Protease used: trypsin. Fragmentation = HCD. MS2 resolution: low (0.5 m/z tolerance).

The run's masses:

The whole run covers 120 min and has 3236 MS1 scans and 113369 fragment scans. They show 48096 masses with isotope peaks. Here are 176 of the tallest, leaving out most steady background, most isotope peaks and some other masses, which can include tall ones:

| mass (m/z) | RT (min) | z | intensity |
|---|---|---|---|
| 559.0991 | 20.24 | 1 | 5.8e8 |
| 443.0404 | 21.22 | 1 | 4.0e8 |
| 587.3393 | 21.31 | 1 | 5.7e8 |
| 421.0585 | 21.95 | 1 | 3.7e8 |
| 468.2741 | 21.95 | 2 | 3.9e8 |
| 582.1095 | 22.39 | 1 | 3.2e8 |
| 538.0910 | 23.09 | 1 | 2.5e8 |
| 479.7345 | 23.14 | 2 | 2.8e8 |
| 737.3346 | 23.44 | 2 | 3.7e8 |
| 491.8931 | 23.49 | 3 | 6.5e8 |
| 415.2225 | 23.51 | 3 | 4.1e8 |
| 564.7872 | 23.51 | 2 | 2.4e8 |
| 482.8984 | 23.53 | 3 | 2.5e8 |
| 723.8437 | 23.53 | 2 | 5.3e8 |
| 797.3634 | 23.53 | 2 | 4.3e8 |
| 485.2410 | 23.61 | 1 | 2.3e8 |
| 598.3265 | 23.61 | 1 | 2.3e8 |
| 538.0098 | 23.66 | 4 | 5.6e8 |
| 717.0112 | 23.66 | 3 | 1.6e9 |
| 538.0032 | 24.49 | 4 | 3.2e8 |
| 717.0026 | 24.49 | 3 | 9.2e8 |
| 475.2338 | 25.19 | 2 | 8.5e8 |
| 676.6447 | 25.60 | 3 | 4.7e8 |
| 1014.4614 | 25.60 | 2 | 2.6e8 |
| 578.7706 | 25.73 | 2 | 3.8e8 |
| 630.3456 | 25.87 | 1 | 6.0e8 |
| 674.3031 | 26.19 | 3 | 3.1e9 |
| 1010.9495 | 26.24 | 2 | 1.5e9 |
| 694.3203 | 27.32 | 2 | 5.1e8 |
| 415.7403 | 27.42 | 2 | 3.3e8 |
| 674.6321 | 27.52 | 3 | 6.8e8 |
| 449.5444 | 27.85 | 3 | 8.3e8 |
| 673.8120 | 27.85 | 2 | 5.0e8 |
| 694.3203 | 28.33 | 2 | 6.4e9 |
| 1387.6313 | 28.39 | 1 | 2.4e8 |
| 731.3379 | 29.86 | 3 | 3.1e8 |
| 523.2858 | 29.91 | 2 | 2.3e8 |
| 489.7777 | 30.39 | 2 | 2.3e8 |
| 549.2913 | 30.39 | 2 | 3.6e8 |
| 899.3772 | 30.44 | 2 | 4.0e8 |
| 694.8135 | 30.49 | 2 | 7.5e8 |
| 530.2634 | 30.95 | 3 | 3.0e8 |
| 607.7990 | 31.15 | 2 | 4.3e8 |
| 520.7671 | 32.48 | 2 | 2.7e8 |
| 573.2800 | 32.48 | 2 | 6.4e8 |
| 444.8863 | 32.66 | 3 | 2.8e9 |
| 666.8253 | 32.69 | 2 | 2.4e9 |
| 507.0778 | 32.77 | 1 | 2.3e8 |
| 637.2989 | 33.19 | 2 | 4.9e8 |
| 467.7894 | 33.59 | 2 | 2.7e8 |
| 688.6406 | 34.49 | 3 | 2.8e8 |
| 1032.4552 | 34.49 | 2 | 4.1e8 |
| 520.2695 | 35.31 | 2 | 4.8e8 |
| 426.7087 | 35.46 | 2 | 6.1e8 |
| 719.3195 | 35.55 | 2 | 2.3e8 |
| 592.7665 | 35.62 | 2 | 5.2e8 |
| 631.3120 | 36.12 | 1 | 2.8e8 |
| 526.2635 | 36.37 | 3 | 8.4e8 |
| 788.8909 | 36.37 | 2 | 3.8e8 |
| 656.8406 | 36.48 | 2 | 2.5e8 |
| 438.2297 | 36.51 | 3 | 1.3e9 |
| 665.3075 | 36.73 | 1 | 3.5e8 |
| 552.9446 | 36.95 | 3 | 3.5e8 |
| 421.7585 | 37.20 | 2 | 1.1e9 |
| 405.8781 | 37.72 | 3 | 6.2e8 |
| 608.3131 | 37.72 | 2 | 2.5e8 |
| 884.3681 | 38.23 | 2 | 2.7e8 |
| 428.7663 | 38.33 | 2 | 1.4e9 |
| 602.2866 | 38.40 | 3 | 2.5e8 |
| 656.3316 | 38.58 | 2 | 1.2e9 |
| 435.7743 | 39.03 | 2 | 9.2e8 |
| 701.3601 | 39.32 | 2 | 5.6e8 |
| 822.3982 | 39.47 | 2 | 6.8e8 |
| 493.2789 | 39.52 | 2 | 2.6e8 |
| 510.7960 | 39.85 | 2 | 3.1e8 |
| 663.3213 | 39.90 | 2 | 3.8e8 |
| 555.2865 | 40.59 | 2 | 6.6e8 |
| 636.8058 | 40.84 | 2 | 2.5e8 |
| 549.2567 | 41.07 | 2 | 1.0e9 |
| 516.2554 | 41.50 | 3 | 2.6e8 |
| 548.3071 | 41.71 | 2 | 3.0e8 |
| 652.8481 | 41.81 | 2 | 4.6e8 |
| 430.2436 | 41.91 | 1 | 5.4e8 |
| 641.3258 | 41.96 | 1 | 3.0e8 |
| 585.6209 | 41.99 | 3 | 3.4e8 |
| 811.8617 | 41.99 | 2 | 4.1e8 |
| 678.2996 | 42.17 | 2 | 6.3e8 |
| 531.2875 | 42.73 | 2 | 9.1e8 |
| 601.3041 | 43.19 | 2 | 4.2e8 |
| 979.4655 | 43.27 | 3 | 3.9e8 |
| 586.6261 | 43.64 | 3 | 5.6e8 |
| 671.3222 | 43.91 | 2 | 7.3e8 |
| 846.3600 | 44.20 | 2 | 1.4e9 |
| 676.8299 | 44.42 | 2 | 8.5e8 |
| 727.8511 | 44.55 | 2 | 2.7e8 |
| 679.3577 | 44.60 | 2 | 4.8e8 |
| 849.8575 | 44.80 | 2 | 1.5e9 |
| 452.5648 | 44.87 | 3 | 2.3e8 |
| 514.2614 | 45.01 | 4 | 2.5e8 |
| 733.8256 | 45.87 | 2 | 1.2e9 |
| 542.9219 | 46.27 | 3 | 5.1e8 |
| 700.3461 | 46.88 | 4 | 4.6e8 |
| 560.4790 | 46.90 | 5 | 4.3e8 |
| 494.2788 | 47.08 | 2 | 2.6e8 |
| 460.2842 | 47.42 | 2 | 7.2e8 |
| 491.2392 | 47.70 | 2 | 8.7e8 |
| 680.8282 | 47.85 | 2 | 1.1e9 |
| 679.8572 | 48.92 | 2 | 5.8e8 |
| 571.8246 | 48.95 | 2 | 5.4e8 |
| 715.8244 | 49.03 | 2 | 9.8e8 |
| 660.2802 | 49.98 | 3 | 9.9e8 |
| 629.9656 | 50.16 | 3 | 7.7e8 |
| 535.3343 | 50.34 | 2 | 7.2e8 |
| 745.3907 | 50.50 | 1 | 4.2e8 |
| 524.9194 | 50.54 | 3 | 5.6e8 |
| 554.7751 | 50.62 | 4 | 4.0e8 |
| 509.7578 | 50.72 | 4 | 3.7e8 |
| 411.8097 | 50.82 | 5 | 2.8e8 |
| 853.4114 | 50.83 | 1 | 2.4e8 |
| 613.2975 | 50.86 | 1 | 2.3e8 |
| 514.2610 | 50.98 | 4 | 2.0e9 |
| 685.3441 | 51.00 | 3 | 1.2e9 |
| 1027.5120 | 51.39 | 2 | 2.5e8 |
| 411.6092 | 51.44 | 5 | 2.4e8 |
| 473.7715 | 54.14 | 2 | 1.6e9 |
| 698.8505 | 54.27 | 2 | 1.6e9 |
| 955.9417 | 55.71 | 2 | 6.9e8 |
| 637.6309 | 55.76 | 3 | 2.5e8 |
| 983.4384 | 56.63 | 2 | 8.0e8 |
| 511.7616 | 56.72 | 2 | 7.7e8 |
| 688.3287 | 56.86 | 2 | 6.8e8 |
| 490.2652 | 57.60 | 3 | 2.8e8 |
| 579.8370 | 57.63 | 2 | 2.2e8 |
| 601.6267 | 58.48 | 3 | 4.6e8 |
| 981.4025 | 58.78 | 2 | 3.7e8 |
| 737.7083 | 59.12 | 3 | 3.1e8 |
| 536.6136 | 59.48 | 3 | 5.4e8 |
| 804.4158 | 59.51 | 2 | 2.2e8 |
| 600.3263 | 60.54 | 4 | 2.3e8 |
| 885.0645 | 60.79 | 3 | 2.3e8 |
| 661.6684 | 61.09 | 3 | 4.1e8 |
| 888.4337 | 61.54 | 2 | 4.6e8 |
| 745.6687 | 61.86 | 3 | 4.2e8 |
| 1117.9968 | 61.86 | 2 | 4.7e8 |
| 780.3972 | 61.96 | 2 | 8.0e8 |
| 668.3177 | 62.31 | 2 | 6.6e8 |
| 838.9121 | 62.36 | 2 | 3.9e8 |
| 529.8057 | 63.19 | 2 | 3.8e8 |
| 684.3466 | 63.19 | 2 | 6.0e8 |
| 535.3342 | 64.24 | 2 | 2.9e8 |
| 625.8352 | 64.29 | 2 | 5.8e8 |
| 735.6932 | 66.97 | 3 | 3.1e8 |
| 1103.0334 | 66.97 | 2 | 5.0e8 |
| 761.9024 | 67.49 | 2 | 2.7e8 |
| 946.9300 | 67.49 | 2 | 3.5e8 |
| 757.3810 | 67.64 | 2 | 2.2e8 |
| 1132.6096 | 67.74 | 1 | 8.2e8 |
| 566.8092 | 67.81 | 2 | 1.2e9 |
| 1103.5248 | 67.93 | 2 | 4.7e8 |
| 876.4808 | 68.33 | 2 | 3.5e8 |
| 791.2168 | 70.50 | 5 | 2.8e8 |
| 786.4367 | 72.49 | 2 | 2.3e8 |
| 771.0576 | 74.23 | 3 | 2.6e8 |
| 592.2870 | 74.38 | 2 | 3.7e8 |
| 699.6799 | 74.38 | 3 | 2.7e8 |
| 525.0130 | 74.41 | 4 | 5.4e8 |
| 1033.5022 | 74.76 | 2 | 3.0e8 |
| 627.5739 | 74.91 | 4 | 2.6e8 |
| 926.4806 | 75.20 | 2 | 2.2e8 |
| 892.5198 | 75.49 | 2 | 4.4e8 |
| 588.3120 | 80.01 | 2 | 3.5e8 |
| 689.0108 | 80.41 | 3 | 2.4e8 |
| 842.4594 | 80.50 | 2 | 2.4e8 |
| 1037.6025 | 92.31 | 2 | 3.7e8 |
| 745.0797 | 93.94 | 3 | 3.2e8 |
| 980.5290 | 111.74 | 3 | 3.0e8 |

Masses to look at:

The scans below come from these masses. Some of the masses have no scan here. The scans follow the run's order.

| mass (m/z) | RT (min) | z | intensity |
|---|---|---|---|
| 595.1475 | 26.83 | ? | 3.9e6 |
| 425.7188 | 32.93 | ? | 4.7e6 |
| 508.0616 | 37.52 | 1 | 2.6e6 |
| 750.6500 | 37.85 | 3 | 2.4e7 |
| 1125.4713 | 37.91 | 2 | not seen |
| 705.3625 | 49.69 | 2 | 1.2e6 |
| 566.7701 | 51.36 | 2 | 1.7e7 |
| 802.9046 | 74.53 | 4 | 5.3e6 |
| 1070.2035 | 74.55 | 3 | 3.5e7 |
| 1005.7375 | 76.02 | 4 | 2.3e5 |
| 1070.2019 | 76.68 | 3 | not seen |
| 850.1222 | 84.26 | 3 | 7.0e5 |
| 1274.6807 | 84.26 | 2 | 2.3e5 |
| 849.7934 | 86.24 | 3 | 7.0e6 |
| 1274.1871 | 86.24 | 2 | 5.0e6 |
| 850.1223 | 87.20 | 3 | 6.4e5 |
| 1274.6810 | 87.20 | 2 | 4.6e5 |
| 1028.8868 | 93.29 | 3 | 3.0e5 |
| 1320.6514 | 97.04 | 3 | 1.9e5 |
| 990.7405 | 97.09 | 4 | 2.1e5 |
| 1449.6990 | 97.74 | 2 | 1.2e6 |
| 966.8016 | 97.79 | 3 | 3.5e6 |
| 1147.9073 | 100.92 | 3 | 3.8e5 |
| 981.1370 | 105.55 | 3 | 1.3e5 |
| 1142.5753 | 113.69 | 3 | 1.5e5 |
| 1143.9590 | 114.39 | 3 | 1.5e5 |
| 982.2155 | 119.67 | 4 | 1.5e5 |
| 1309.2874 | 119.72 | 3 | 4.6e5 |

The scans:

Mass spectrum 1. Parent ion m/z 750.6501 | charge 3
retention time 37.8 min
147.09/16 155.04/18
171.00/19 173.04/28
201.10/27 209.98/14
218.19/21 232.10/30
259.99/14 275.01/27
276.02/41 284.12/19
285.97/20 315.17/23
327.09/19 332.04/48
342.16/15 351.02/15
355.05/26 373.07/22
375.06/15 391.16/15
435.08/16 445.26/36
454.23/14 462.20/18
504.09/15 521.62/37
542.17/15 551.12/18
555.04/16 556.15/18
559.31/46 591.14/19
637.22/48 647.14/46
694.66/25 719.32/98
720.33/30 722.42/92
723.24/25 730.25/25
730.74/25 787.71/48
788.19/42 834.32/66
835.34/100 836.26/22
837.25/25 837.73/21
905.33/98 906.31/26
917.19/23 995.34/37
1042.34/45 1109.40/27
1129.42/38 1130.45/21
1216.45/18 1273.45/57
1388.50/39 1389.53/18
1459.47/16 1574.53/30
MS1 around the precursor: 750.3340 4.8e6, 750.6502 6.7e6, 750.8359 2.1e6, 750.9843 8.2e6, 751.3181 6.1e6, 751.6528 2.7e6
Possible sequences:
1. LSTDC[Carbamidomethyl]VDADGSSHADGAEWTR 99%
Labelled peaks: 173.04 -> a_2, 201.10 -> b_2, 276.02 -> y_2, 284.12 -> b_3-H2O, 462.20 -> y_3, 521.62 -> y_9(2+), 556.15 -> y_10-H2O(2+), 591.14 -> y_4, 637.22 -> y_12(2+), 694.66 -> y_13(2+), 719.32 -> y_6, 720.33 -> y_6 13C, 730.74 -> y_14(2+), 787.71 -> y_15(2+), 834.32 -> y_7, 837.25 -> y_16(2+), 905.33 -> y_8, 906.31 -> y_8 13C, 917.19 -> y_17(2+), 1042.34 -> y_9, 1129.42 -> y_10, 1130.45 -> y_10 13C, 1216.45 -> y_11, 1273.45 -> y_12, 1388.50 -> y_13, 1389.53 -> y_13 13C, 1459.47 -> y_14, 1574.53 -> y_15

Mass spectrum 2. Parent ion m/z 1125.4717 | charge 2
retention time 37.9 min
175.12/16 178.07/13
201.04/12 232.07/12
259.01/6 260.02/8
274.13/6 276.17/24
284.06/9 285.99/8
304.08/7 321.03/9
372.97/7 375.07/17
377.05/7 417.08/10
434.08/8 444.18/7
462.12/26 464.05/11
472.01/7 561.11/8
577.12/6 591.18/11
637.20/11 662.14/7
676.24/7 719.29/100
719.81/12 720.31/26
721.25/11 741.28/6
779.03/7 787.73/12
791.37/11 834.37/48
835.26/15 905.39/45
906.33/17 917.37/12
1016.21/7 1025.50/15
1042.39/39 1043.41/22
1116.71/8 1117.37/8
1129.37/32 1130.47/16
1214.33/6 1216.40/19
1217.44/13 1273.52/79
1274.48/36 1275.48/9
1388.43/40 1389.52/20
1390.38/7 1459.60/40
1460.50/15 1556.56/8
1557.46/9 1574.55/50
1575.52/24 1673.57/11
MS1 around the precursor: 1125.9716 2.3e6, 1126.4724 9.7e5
The same neutral mass as scan 1, in a different charge state and at about the same time. Recurring here: that scan's y_11, y_12, y_12(2+), y_13, y_14, y_15, y_15(2+) and y_17(2+).
Possible sequences:
1. LSTDC[Carbamidomethyl]VDADGSSHADGAEWTR 99%
Labelled peaks: 175.12 -> y_1, 201.04 -> b_2, 259.01 -> y_2-NH3, 274.13 -> a_3, 276.17 -> y_2, 284.06 -> b_3-H2O, 417.08 -> b_4, 444.18 -> y_3-H2O, 462.12 -> y_3, 577.12 -> b_5, 591.18 -> y_4, 637.20 -> y_12(2+), 662.14 -> y_5, 676.24 -> b_6, 719.29 -> y_6, 787.73 -> y_15(2+), 791.37 -> b_7, 834.37 -> y_7, 835.26 -> y_7 13C, 905.39 -> y_8, 906.33 -> y_8 13C, 917.37 -> y_17(2+), 1025.50 -> y_19(2+), 1042.39 -> y_9, 1043.41 -> y_9 13C, 1117.37 -> precursor-NH3(2+), 1129.37 -> y_10, 1130.47 -> y_10 13C, 1216.40 -> y_11, 1217.44 -> y_11 13C, 1273.52 -> y_12, 1274.48 -> y_12 13C, 1388.43 -> y_13, 1389.52 -> y_13 13C, 1459.60 -> y_14, 1460.50 -> y_14 13C, 1556.56 -> y_15-H2O, 1557.46 -> y_15-H2O 13C, 1574.55 -> y_15, 1575.52 -> y_15 13C, 1673.57 -> y_16

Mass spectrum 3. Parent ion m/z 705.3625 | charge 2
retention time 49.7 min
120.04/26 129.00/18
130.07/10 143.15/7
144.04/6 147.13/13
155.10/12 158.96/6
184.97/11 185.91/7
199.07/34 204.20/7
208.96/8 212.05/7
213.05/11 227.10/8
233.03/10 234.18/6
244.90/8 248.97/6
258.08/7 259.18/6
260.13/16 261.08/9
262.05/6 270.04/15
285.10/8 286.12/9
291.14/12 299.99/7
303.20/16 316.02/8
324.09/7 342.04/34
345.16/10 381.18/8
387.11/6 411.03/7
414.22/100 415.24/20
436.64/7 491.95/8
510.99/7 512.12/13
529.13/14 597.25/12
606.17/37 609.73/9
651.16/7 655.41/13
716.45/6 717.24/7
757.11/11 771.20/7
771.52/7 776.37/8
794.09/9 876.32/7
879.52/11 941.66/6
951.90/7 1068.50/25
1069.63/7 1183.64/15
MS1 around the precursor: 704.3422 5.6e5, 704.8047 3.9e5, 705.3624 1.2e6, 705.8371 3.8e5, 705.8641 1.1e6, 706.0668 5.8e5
Possible sequences:
1. PEDPSILEDPGIK 99%
Labelled peaks: 129.00 -> y_1-H2O, 147.13 -> y_1, 199.07 -> a_2, 208.96 -> b_2-H2O, 227.10 -> b_2, 260.13 -> y_2, 324.09 -> b_3-H2O, 342.04 -> b_3, 411.03 -> a_4, 414.22 -> y_4, 415.24 -> y_4 13C, 512.12 -> y_5-NH3, 529.13 -> y_5, 1068.50 -> y_10, 1069.63 -> y_10 13C, 1183.64 -> y_11

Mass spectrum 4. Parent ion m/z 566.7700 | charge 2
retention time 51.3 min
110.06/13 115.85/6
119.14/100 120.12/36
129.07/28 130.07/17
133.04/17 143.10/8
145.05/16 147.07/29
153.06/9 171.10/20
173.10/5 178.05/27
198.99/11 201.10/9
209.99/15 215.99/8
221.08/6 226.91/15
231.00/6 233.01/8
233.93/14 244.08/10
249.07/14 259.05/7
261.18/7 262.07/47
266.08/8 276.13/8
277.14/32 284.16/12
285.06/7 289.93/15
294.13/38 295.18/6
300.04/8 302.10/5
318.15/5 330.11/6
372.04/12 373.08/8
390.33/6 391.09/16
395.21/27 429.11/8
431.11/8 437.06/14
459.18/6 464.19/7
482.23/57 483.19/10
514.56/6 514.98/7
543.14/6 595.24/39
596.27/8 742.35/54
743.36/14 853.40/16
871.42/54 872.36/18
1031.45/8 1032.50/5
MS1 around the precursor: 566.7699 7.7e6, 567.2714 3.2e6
Possible sequences:
1. TC[Carbamidomethyl]EFLSTFK 99%
Labelled peaks: 129.07 -> y_1-H2O, 147.07 -> y_1, 233.93 -> a_2, 244.08 -> b_2-H2O, 262.07 -> b_2, 276.13 -> y_2-H2O, 277.14 -> y_2-NH3, 294.13 -> y_2, 391.09 -> b_3, 395.21 -> y_3, 464.19 -> y_4-H2O, 482.23 -> y_4, 483.19 -> y_4 13C, 595.24 -> y_5, 596.27 -> y_5 13C, 742.35 -> y_6, 743.36 -> y_6 13C, 853.40 -> y_7-H2O, 871.42 -> y_7, 872.36 -> y_7 13C, 1031.45 -> y_8, 1032.50 -> y_8 13C

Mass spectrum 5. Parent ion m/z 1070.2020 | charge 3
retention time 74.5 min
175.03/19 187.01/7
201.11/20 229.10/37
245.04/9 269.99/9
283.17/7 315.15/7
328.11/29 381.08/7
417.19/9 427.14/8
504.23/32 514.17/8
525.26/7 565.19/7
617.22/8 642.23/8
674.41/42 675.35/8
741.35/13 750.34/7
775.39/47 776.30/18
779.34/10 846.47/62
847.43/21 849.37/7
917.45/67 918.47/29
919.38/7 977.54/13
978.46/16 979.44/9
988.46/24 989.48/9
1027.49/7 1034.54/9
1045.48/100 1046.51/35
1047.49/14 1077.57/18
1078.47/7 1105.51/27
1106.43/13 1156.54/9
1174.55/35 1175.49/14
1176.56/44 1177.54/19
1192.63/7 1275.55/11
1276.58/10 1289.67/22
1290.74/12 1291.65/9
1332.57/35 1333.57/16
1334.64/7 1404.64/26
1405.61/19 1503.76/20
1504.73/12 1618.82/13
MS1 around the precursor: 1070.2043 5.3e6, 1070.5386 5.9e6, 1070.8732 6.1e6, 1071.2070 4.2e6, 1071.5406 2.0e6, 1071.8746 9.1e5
Possible sequences: no reliable match

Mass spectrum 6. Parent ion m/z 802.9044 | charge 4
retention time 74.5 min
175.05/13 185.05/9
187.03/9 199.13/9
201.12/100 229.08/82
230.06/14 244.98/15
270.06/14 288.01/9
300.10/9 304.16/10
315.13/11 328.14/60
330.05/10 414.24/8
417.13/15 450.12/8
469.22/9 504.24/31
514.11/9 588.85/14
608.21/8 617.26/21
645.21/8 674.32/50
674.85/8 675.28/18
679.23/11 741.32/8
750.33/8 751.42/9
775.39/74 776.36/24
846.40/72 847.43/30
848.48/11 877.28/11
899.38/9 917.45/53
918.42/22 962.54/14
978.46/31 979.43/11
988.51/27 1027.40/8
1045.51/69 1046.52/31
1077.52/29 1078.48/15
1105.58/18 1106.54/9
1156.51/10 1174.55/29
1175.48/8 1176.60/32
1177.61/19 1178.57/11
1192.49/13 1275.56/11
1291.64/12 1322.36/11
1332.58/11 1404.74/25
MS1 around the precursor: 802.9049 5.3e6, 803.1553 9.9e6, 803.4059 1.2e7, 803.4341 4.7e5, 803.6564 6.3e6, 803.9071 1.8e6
Possible sequences: no reliable match

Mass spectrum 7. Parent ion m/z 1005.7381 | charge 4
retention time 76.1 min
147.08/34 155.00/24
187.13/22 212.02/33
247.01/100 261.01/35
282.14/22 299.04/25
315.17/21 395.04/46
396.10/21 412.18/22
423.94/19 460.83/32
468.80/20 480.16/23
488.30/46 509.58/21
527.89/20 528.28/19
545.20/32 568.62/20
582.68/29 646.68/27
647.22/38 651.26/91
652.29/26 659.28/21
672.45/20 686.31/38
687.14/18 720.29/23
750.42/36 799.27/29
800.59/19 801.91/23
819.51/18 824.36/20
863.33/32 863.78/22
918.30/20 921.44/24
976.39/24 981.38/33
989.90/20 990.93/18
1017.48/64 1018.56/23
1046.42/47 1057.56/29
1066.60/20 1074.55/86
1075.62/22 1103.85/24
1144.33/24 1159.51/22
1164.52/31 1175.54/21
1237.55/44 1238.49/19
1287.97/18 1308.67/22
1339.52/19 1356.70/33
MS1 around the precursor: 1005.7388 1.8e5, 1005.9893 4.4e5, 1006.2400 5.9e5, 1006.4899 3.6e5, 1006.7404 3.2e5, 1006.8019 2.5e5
Possible sequences:
1. YMGSH[Carbamidomethyl]IPESPLQFYVNYPNSGSVSAYGPGLVYGVANK 15%
2. YM[Carbamidomethyl]GSHIPESPLQFYVNYPNSGSVSAYGPGLVYGVANK 15%
3. YMGSHIPE[Carbamidomethyl]SPLQFYVNYPNSGSVSAYGPGLVYGVANK 5%
4. something unlisted 65%
Labelled peaks for the leading candidate: 147.08 -> y_1, 261.01 -> y_2, 315.17 -> y_3-NH3, 460.83 -> y_9(2+), 488.30 -> y_5, 651.26 -> y_6, 652.29 -> y_6 13C, 750.42 -> y_7, 863.78 -> y_18(2+), 1017.48 -> y_10, 1018.56 -> y_10 13C, 1057.56 -> y_11-NH3, 1074.55 -> y_11, 1075.62 -> y_11 13C, 1237.55 -> y_12, 1308.67 -> y_13, 1356.70 -> b_24(2+)

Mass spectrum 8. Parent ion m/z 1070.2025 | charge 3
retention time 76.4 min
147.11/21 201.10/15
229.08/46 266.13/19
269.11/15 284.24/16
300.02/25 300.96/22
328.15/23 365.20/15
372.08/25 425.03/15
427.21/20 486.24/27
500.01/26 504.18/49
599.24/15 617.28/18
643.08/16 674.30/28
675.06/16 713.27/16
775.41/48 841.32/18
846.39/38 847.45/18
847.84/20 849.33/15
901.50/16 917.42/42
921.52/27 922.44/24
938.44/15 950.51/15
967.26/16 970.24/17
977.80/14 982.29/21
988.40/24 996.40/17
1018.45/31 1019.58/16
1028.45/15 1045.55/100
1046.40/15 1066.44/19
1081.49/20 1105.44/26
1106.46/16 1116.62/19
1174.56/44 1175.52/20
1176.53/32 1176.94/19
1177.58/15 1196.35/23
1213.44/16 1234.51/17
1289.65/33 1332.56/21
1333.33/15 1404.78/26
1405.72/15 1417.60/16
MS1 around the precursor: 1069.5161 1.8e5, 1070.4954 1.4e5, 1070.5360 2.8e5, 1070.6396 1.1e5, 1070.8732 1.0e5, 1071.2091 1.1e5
Possible sequences:
1. DLVVSQVVHGAALDVDEEGTEGAAATGIS[Formyl]IEK 85%
2. something unlisted 15%
Labelled peaks: 147.11 -> y_1, 201.10 -> a_2, 229.08 -> b_2, 328.15 -> b_3, 427.21 -> b_4, 486.24 -> a_5 or y_4-H2O, 504.18 -> y_4, 599.24 -> y_5-H2O, 617.28 -> y_5, 674.30 -> y_6, 775.41 -> y_7, 846.39 -> y_8, 847.45 -> y_8 13C, 917.42 -> y_9, 967.26 -> b_19(2+), 988.40 -> y_10, 1018.45 -> b_20(2+), 1028.45 -> y_11-NH3, 1045.55 -> y_11, 1046.40 -> y_11 13C, 1105.44 -> b_11, 1106.46 -> b_11 13C, 1116.62 -> y_23(2+), 1174.56 -> y_12, 1175.52 -> y_12 13C, 1176.53 -> b_12, 1234.51 -> y_25(2+), 1289.65 -> b_13, 1332.56 -> y_14, 1404.78 -> b_14, 1405.72 -> b_14 13C

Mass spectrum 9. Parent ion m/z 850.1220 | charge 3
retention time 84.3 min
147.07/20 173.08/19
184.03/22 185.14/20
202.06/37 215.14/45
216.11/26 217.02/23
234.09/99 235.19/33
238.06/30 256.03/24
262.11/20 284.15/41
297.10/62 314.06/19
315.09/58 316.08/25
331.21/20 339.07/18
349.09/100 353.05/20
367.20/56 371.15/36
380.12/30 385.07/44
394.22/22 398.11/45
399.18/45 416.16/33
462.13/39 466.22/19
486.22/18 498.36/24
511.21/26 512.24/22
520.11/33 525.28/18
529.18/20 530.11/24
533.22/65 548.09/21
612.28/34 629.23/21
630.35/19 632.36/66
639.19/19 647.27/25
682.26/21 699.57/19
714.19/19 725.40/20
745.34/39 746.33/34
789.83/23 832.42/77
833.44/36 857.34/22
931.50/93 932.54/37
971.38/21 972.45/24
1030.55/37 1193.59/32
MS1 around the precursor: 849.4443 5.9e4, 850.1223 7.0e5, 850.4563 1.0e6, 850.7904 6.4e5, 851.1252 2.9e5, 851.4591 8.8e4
Possible sequences:
1. NSITLTNLNPGTEYVVSIVALN[Deamidated]SK 98%
Labelled peaks: 147.07 -> y_1, 184.03 -> b_2-H2O, 202.06 -> b_2, 234.09 -> y_2, 297.10 -> b_3-H2O, 315.09 -> b_3, 349.09 -> y_3, 398.11 -> b_4-H2O, 416.16 -> b_4, 462.13 -> y_4, 466.22 -> y_9(2+), 486.22 -> b_9(2+), 511.21 -> b_5-H2O, 529.18 -> b_5, 533.22 -> y_5, 612.28 -> b_6-H2O, 632.36 -> y_6, 745.34 -> y_7, 789.83 -> y_15(2+), 832.42 -> y_8, 833.44 -> y_8 13C, 857.34 -> b_8, 931.50 -> y_9, 932.54 -> y_9 13C, 971.38 -> b_9, 1030.55 -> y_10, 1193.59 -> y_11

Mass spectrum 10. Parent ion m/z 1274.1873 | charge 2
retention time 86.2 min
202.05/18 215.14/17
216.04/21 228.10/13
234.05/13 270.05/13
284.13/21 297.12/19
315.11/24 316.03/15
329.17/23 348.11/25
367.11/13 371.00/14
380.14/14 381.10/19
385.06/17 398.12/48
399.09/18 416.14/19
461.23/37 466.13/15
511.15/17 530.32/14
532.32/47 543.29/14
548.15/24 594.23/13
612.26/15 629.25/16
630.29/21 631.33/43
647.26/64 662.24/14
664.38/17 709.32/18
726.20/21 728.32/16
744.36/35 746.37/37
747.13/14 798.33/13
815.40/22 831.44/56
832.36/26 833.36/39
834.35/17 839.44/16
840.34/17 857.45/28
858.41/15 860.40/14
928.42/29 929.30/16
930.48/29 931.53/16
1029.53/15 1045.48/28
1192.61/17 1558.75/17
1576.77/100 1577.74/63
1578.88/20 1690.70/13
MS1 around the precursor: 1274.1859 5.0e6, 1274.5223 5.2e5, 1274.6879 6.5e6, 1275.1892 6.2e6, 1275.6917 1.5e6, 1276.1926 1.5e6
Compared with scan 9, this peptide measures about 0.98 Da lighter. Shared peaks include that scan's b_2, b_3, b_4, b_8 and y_2.
Possible sequences:
1. NSITLTNLNPGTEYVVSIVALNSK 99%
Labelled peaks: 202.05 -> b_2, 216.04 -> y_2-H2O, 234.05 -> y_2, 297.12 -> b_3-H2O, 315.11 -> b_3, 348.11 -> y_3, 398.12 -> b_4-H2O, 416.14 -> b_4, 461.23 -> y_4, 511.15 -> b_5-H2O, 532.32 -> y_5, 612.26 -> b_6-H2O, 630.29 -> b_6, 631.33 -> y_6, 744.36 -> y_7 or b_7, 831.44 -> y_8, 832.36 -> y_8 13C, 839.44 -> b_8-H2O, 840.34 -> b_8-NH3, 857.45 -> b_8, 858.41 -> b_8 13C, 930.48 -> y_9, 931.53 -> y_9 13C, 1029.53 -> y_10, 1192.61 -> y_11, 1558.75 -> y_15-H2O, 1576.77 -> y_15, 1577.74 -> y_15 13C, 1690.70 -> y_16

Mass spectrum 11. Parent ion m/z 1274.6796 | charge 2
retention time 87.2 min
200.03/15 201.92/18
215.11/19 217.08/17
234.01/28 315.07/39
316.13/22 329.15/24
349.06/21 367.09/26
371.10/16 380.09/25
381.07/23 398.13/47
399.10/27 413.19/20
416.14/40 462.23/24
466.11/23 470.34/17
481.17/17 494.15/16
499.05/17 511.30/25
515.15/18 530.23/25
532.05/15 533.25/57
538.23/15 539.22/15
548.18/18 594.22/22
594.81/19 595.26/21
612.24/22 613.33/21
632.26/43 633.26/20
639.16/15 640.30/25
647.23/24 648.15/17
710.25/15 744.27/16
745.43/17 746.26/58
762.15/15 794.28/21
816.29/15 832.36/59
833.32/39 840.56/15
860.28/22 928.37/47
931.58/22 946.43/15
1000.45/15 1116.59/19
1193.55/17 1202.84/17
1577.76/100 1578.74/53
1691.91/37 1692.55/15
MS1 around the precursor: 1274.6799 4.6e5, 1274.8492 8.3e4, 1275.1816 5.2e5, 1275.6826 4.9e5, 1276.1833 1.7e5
The same neutral mass as scan 9, in a different charge state, but 3 min later. Shared peaks include scan 9's y_3, y_4, y_5, y_6, y_7, y_8, y_9 and y_11.
Possible sequences:
1. NSITLTNLNPGTEYVVSIVALN[Deamidated]SK 98%
Labelled peaks: 201.92 -> b_2, 217.08 -> y_2-NH3, 234.01 -> y_2, 315.07 -> b_3, 349.06 -> y_3, 398.13 -> b_4-H2O, 416.14 -> b_4, 462.23 -> y_4, 511.30 -> b_5-H2O, 515.15 -> y_5-H2O, 533.25 -> y_5, 612.24 -> b_6-H2O, 632.26 -> y_6, 633.26 -> y_6 13C, 744.27 -> b_7, 745.43 -> y_7, 832.36 -> y_8, 833.32 -> y_8 13C, 931.58 -> y_9, 1193.55 -> y_11, 1577.76 -> y_15, 1578.74 -> y_15 13C, 1691.91 -> y_16

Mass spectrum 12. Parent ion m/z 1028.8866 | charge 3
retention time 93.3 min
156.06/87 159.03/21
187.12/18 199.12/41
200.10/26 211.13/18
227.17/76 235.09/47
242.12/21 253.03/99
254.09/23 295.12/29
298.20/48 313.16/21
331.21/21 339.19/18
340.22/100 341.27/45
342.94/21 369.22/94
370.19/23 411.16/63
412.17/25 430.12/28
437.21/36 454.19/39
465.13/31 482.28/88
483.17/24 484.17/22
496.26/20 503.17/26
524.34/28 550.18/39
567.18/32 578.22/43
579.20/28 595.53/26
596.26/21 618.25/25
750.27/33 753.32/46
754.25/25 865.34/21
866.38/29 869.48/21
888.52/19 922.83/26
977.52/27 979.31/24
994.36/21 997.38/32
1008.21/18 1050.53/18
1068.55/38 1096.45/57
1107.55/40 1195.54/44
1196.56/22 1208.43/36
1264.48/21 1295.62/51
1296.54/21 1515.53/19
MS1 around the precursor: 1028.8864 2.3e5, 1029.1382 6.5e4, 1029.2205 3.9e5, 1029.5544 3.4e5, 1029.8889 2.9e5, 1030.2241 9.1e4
Possible sequences:
1. LLILAAPPVGNIGDC[Carbamidomethyl]SVVSTIQLADQVSPH 99%
Labelled peaks: 156.06 -> y_1, 199.12 -> a_2, 227.17 -> b_2, 235.09 -> y_2-H2O, 253.03 -> y_2, 340.22 -> b_3 or y_3, 524.34 -> b_5, 550.18 -> y_5-NH3, 567.18 -> y_5, 595.53 -> b_6, 753.32 -> y_7, 754.25 -> y_7 13C, 866.38 -> y_8, 888.52 -> b_9, 977.52 -> y_9-NH3, 994.36 -> y_9, 1107.55 -> y_10, 1208.43 -> y_11, 1295.62 -> y_12, 1296.54 -> y_12 13C

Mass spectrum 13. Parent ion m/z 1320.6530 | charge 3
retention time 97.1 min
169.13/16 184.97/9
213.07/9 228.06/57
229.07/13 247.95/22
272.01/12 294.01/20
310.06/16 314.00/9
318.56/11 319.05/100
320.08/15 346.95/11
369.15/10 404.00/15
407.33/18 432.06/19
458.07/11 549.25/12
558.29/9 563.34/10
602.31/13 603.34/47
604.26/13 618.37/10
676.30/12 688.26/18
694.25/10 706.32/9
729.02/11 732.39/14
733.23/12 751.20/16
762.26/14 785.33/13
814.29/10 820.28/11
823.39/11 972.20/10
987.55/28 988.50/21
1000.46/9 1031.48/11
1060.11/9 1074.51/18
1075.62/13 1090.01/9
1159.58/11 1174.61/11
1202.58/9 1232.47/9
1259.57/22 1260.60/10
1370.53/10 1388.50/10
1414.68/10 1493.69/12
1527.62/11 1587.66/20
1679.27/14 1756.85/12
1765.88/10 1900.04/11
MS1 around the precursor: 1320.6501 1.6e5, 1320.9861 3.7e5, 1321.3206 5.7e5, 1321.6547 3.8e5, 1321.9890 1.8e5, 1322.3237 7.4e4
Possible sequences:
1. SC[Carbamidomethyl]ALWDLEEDTEYIVHVQAISIQGQSPASEPVLFK 99%
Labelled peaks: 247.95 -> b_2, 294.01 -> y_2, 319.05 -> b_3, 407.33 -> y_3, 432.06 -> b_4, 603.34 -> y_5, 604.26 -> y_5 13C, 618.37 -> b_5, 694.25 -> y_13(2+), 732.39 -> y_6, 987.55 -> y_9, 988.50 -> y_9 13C, 1000.46 -> y_19(2+), 1074.51 -> y_10, 1075.62 -> y_10 13C, 1174.61 -> y_22(2+), 1202.58 -> y_11, 1259.57 -> y_12, 1260.60 -> y_12 13C, 1493.69 -> y_27(2+), 1587.66 -> y_15, 1679.27 -> b_30(2+), 1900.04 -> y_18

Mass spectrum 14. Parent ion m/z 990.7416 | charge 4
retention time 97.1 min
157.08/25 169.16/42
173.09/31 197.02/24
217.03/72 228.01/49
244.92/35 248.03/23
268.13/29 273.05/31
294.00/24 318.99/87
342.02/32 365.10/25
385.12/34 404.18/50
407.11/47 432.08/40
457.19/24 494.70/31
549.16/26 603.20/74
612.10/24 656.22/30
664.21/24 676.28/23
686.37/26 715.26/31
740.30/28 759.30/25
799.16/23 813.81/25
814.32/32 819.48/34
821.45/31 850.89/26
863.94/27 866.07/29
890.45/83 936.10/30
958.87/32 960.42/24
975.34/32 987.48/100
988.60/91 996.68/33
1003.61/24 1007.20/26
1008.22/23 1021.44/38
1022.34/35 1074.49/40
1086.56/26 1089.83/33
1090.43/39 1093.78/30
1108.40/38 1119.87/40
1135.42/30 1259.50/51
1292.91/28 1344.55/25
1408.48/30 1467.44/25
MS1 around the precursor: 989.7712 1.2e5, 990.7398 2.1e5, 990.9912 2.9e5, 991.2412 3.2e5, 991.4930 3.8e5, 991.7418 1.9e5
The same neutral mass as scan 13, at another charge and at about the same time. Shared peaks include scan 13's b_3, b_4, y_2, y_3, y_5, y_9, y_10 and y_12.
Possible sequences:
1. SC[Carbamidomethyl]ALWDLEEDTEYIVHVQAISIQGQSPASEPVLFK 90%
Labelled peaks: 248.03 -> b_2, 294.00 -> y_2, 318.99 -> b_3, 407.11 -> y_3, 432.08 -> b_4, 603.20 -> y_5, 715.26 -> b_6-H2O or y_6-NH3, 819.48 -> y_7, 850.89 -> y_16(2+), 890.45 -> y_8, 975.34 -> b_8, 987.48 -> y_9, 1074.49 -> y_10, 1259.50 -> y_12

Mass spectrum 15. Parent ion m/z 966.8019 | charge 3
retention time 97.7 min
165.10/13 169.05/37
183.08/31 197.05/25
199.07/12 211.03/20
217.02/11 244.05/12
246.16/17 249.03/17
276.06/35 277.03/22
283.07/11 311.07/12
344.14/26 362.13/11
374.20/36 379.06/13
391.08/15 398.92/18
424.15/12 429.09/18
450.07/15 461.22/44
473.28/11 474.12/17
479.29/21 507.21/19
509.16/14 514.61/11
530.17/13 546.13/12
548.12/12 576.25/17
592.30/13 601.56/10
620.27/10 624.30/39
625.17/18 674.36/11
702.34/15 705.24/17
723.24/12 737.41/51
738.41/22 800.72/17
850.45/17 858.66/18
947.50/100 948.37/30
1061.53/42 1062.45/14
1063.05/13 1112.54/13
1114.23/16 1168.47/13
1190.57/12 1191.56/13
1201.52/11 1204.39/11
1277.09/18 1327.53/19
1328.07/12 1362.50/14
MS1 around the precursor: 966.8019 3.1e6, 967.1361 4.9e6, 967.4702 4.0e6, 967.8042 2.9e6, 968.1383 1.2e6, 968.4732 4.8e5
Possible sequences:
1. ESYPVFYLFQDGDFENPILYSGAVK 99%
Labelled peaks: 199.07 -> b_2-H2O, 217.02 -> b_2, 246.16 -> y_2, 362.13 -> b_3-H2O or b_6(2+), 374.20 -> y_4, 461.22 -> y_5, 576.25 -> b_5, 624.30 -> y_6, 625.17 -> y_6 13C, 705.24 -> b_6-H2O, 723.24 -> b_6, 737.41 -> y_7, 738.41 -> y_7 13C, 850.45 -> y_8, 947.50 -> y_9, 948.37 -> y_9 13C, 1061.53 -> y_10, 1062.45 -> y_10 13C, 1190.57 -> y_11, 1327.53 -> b_23(2+)

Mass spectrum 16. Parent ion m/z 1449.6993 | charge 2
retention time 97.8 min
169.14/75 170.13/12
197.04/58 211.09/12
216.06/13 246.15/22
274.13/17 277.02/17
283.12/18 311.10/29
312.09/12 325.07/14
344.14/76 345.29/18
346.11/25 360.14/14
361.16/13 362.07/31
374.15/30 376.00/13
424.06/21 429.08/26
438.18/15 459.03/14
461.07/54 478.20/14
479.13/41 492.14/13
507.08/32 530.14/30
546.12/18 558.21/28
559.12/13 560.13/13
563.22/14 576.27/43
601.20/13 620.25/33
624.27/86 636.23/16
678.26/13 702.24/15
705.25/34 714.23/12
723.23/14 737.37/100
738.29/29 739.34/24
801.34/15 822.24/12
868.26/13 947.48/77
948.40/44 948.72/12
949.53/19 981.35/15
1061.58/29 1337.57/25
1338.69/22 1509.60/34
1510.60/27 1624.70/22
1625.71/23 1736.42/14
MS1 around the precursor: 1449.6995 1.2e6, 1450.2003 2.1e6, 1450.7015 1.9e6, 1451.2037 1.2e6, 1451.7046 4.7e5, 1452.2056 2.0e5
The same neutral mass as scan 15, in a different charge state and at about the same time. The peaks in common include scan 15's b_6, y_2, y_4, y_5, y_6, y_7, y_9 and y_10.
Possible sequences:
1. ESYPVFYLFQDGDFENPILYSGAVK 99%
Labelled peaks: 246.15 -> y_2, 362.07 -> b_3-H2O, 374.15 -> y_4, 459.03 -> b_4-H2O, 461.07 -> y_5, 558.21 -> b_5-H2O, 559.12 -> b_5-H2O 13C, 576.27 -> b_5, 624.27 -> y_6, 705.25 -> b_6-H2O, 723.23 -> b_6, 737.37 -> y_7, 738.29 -> y_7 13C, 868.26 -> b_7-H2O, 947.48 -> y_9, 948.40 -> y_9 13C, 981.35 -> b_8-H2O, 1061.58 -> y_10, 1337.57 -> y_12, 1338.69 -> y_12 13C, 1509.60 -> y_14, 1510.60 -> y_14 13C, 1624.70 -> y_15, 1625.71 -> y_15 13C

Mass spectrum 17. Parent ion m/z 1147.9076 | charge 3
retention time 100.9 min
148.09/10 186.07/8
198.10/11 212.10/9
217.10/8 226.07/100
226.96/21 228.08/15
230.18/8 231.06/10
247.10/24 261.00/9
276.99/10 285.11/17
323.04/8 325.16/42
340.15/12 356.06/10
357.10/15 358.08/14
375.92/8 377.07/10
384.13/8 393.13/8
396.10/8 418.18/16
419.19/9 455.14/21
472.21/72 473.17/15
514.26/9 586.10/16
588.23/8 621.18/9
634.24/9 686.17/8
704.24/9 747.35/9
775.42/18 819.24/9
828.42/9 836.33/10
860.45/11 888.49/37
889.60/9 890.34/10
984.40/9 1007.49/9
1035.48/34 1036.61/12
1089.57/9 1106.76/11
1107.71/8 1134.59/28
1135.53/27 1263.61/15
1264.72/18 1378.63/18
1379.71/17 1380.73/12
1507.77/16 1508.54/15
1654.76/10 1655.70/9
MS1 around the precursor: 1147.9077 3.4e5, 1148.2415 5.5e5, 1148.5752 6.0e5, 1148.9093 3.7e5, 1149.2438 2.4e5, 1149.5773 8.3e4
Possible sequences:
1. FNRPFLLFVEDEM[Oxidation]TQTDLFVGQVLNPQVE 99%
Labelled peaks: 148.09 -> y_1, 247.10 -> y_2, 357.10 -> y_3-H2O, 418.18 -> b_3, 455.14 -> y_4-NH3, 472.21 -> y_4, 473.17 -> y_4 13C, 586.10 -> y_5, 747.35 -> a_6, 775.42 -> b_6, 860.45 -> a_7, 888.49 -> b_7, 889.60 -> b_7 13C, 984.40 -> b_16-NH3(2+) or b_16-H2O(2+), 1035.48 -> b_8, 1036.61 -> b_8 13C, 1134.59 -> b_9, 1263.61 -> b_10, 1378.63 -> b_11, 1379.71 -> b_11 13C, 1507.77 -> b_12, 1654.76 -> b_13, 1655.70 -> b_13 13C

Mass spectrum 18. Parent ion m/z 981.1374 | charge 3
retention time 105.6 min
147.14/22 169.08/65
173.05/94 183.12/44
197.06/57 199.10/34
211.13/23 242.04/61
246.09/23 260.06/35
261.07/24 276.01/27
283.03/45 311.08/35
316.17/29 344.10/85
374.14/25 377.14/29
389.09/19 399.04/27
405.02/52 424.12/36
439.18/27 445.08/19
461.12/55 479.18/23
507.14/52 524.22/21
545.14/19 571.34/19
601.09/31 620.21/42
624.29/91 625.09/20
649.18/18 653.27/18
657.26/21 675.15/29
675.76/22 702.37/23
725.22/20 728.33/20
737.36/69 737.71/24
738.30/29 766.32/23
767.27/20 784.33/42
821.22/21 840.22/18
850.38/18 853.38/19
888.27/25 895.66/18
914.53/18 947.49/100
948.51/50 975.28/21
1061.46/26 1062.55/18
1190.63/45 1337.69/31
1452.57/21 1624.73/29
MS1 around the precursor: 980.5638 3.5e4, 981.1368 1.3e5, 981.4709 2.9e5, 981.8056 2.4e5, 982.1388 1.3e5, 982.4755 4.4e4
Against scan 16, this peptide measures about 43.01 Da heavier. Recurring here: that scan's y_4, y_5, y_6, y_7, y_9, y_10, y_12 and y_15. Moved by the same mass: scan 16's b_6 to 766.32.
Possible sequences:
1. [Carbamyl]-ESYPVFYLFQDGDFENPILYSGAVK 85%
2. something unlisted 15%
Labelled peaks: 147.14 -> y_1, 173.05 -> b_1, 242.04 -> b_2-H2O, 246.09 -> y_2, 260.06 -> b_2, 374.14 -> y_4, 461.12 -> y_5, 624.29 -> y_6, 737.36 -> y_7, 766.32 -> b_6, 850.38 -> y_8, 947.49 -> y_9, 948.51 -> y_9 13C, 975.28 -> precursor-H2O(3+), 1061.46 -> y_10, 1062.55 -> y_10 13C, 1190.63 -> y_11, 1337.69 -> y_12, 1452.57 -> y_13, 1624.73 -> y_15

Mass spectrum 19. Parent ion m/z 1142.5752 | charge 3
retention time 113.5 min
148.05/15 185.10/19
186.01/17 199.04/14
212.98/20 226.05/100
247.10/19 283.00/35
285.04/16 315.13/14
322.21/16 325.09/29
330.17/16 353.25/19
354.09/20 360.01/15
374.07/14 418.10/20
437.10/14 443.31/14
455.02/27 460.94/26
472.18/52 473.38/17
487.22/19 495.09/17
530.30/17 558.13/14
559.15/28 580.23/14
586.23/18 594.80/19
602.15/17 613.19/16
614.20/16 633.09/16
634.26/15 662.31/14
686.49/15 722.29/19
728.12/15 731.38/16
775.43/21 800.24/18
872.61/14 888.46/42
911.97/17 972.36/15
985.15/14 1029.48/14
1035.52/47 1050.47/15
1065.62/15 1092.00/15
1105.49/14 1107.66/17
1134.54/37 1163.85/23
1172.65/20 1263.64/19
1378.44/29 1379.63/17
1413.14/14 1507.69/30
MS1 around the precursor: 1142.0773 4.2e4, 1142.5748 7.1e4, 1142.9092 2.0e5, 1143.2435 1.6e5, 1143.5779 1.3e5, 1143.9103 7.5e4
Relative to scan 17, this peptide measures about 16.00 Da lighter. Shared peaks include that scan's b_8, b_9, b_10, b_12, y_1, y_2, y_4 and y_5.
Possible sequences:
1. FNRPFLLFVEDEMTQTDLFVGQVLNPQVE 99%
Labelled peaks: 148.05 -> y_1, 247.10 -> y_2, 418.10 -> b_3, 472.18 -> y_4, 473.38 -> y_4 13C, 487.22 -> a_4, 586.23 -> y_5, 662.31 -> b_5, 775.43 -> b_6, 888.46 -> b_7, 985.15 -> b_16(2+), 1035.52 -> b_8, 1134.54 -> b_9, 1172.65 -> b_19(2+), 1263.64 -> b_10, 1507.69 -> b_12

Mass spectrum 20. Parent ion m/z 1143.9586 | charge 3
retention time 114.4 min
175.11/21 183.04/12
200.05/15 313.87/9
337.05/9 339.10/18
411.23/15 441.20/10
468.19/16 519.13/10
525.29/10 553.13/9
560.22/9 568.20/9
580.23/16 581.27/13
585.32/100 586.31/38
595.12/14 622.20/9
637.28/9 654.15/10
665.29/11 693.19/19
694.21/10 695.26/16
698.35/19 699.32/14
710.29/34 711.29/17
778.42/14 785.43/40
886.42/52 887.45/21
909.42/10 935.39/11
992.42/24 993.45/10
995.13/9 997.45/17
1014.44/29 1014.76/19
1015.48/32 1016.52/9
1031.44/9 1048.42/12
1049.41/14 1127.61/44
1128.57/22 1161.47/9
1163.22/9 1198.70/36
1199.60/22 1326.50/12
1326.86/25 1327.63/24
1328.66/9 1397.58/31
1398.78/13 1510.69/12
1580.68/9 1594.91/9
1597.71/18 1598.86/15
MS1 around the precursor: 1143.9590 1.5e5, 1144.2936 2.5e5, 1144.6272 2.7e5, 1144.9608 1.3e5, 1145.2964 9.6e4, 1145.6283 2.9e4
Possible sequences:
1. AQNGPLEPQILQDTLTLSLAQALQTSLPEALR 99%
Labelled peaks: 175.11 -> y_1, 183.04 -> b_2-NH3, 200.05 -> b_2, 468.19 -> b_5, 585.32 -> y_5, 586.31 -> y_5 13C, 698.35 -> y_6, 710.29 -> b_7, 711.29 -> b_7 13C, 785.43 -> y_7, 886.42 -> y_8, 887.45 -> y_8 13C, 935.39 -> b_9, 1014.44 -> y_9, 1031.44 -> b_10-NH3, 1048.42 -> b_10, 1127.61 -> y_10, 1128.57 -> y_10 13C, 1161.47 -> b_11, 1198.70 -> y_11, 1199.60 -> y_11 13C, 1326.86 -> y_12, 1397.58 -> y_13, 1398.78 -> y_13 13C, 1510.69 -> y_14, 1597.71 -> y_15, 1598.86 -> y_15 13C

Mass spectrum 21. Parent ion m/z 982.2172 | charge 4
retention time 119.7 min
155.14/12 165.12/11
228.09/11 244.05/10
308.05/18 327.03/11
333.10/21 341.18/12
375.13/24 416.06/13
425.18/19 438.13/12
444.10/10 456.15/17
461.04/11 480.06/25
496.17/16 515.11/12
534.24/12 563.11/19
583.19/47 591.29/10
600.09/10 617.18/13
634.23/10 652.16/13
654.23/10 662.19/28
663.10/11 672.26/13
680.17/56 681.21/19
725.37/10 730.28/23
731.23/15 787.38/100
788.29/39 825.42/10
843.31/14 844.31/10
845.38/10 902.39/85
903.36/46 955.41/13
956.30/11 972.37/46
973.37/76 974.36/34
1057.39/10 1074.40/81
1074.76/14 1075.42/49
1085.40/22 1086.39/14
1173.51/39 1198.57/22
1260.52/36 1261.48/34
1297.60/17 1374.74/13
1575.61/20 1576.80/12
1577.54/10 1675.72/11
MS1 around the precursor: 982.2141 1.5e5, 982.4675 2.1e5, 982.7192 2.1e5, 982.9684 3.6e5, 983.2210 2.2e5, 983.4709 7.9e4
Possible sequences:
1. FC[Carbamidomethyl]GDTVPGSITSEGNELLVQFVSDLSVTADGFSASYR 90%
Labelled peaks: 308.05 -> b_2, 425.18 -> y_3, 480.06 -> b_4, 496.17 -> y_4, 563.11 -> b_5-H2O, 583.19 -> y_5, 652.16 -> a_6, 662.19 -> b_6-H2O, 663.10 -> b_6-H2O 13C, 680.17 -> b_6, 681.21 -> b_6 13C, 730.28 -> y_6, 787.38 -> y_7, 788.29 -> y_7 13C, 902.39 -> y_8, 903.36 -> y_8 13C, 955.41 -> y_9-H2O, 973.37 -> y_9, 974.36 -> y_9 13C, 1057.39 -> y_10-NH3, 1074.40 -> y_10, 1173.51 -> y_11, 1260.52 -> y_12, 1261.48 -> y_12 13C, 1575.61 -> y_15, 1576.80 -> y_15 13C

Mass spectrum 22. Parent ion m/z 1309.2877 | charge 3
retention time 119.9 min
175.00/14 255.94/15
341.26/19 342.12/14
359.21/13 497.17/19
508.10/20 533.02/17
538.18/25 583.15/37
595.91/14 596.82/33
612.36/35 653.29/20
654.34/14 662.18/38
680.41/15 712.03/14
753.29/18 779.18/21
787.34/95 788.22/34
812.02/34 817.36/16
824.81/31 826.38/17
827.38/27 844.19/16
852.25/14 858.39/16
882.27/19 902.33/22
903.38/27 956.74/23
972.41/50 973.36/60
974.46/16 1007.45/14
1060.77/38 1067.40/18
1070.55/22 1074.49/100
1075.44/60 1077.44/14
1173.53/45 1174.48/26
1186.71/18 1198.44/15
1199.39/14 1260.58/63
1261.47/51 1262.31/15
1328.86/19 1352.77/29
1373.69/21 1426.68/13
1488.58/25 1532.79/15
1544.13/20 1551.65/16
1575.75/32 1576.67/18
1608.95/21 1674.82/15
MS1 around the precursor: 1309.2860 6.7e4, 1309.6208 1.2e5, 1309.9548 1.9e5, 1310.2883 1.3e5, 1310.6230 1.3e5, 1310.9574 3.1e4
Same neutral mass as scan 21, in a different charge state and at about the same time. Recurring here: scan 21's y_5, y_7, y_8, y_9, y_10, y_11, y_12 and y_15.
Possible sequences:
1. FC[Carbamidomethyl]GDTVPGSITSEGNELLVQFVSDLSVTADGFSASYR 90%
Labelled peaks: 175.00 -> y_1, 583.15 -> y_5, 662.18 -> b_6-H2O, 787.34 -> y_7, 788.22 -> y_7 13C, 826.38 -> b_16(2+), 902.33 -> y_8, 903.38 -> b_9-H2O, 973.36 -> y_9, 974.46 -> y_9 13C, 1074.49 -> y_10, 1075.44 -> y_10 13C, 1173.53 -> y_11, 1174.48 -> y_11 13C, 1260.58 -> y_12, 1261.47 -> y_12 13C, 1352.77 -> y_25(2+), 1373.69 -> y_13, 1426.68 -> b_27(2+), 1488.58 -> y_14, 1575.75 -> y_15, 1576.67 -> y_15 13C, 1674.82 -> y_16

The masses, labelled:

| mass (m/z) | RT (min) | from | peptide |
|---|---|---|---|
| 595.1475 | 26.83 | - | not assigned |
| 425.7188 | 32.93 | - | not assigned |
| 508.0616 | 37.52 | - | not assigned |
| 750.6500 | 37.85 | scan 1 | LSTDC[Carbamidomethyl]VDADGSSHADGAEWTR |
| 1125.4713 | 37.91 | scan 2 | LSTDC[Carbamidomethyl]VDADGSSHADGAEWTR |
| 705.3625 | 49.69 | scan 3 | PEDPSILEDPGIK |
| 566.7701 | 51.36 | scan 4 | TC[Carbamidomethyl]EFLSTFK |
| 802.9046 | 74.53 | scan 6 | not assigned |
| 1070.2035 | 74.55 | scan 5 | not assigned |
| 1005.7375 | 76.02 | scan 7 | YMGSH[Carbamidomethyl]IPESPLQFYVNYPNSGSVSAYGPGLVYGVANK (only a guess) |
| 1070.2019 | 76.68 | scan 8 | DLVVSQVVHGAALDVDEEGTEGAAATGIS[Formyl]IEK |
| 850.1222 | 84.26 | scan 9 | NSITLTNLNPGTEYVVSIVALN[Deamidated]SK |
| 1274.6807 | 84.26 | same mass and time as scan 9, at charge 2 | NSITLTNLNPGTEYVVSIVALN[Deamidated]SK |
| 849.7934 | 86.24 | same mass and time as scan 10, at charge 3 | NSITLTNLNPGTEYVVSIVALNSK |
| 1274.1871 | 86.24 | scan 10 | NSITLTNLNPGTEYVVSIVALNSK |
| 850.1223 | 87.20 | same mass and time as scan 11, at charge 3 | NSITLTNLNPGTEYVVSIVALN[Deamidated]SK |
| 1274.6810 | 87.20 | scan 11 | NSITLTNLNPGTEYVVSIVALN[Deamidated]SK |
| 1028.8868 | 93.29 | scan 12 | LLILAAPPVGNIGDC[Carbamidomethyl]SVVSTIQLADQVSPH |
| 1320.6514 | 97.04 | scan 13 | SC[Carbamidomethyl]ALWDLEEDTEYIVHVQAISIQGQSPASEPVLFK |
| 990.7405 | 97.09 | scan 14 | SC[Carbamidomethyl]ALWDLEEDTEYIVHVQAISIQGQSPASEPVLFK |
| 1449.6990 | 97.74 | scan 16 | ESYPVFYLFQDGDFENPILYSGAVK |
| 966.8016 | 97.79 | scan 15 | ESYPVFYLFQDGDFENPILYSGAVK |
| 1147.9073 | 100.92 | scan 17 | FNRPFLLFVEDEM[Oxidation]TQTDLFVGQVLNPQVE |
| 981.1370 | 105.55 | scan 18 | [Carbamyl]-ESYPVFYLFQDGDFENPILYSGAVK |
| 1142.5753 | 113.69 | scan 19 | FNRPFLLFVEDEMTQTDLFVGQVLNPQVE |
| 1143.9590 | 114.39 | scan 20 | AQNGPLEPQILQDTLTLSLAQALQTSLPEALR |
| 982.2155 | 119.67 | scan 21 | FC[Carbamidomethyl]GDTVPGSITSEGNELLVQFVSDLSVTADGFSASYR |
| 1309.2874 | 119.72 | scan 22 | FC[Carbamidomethyl]GDTVPGSITSEGNELLVQFVSDLSVTADGFSASYR |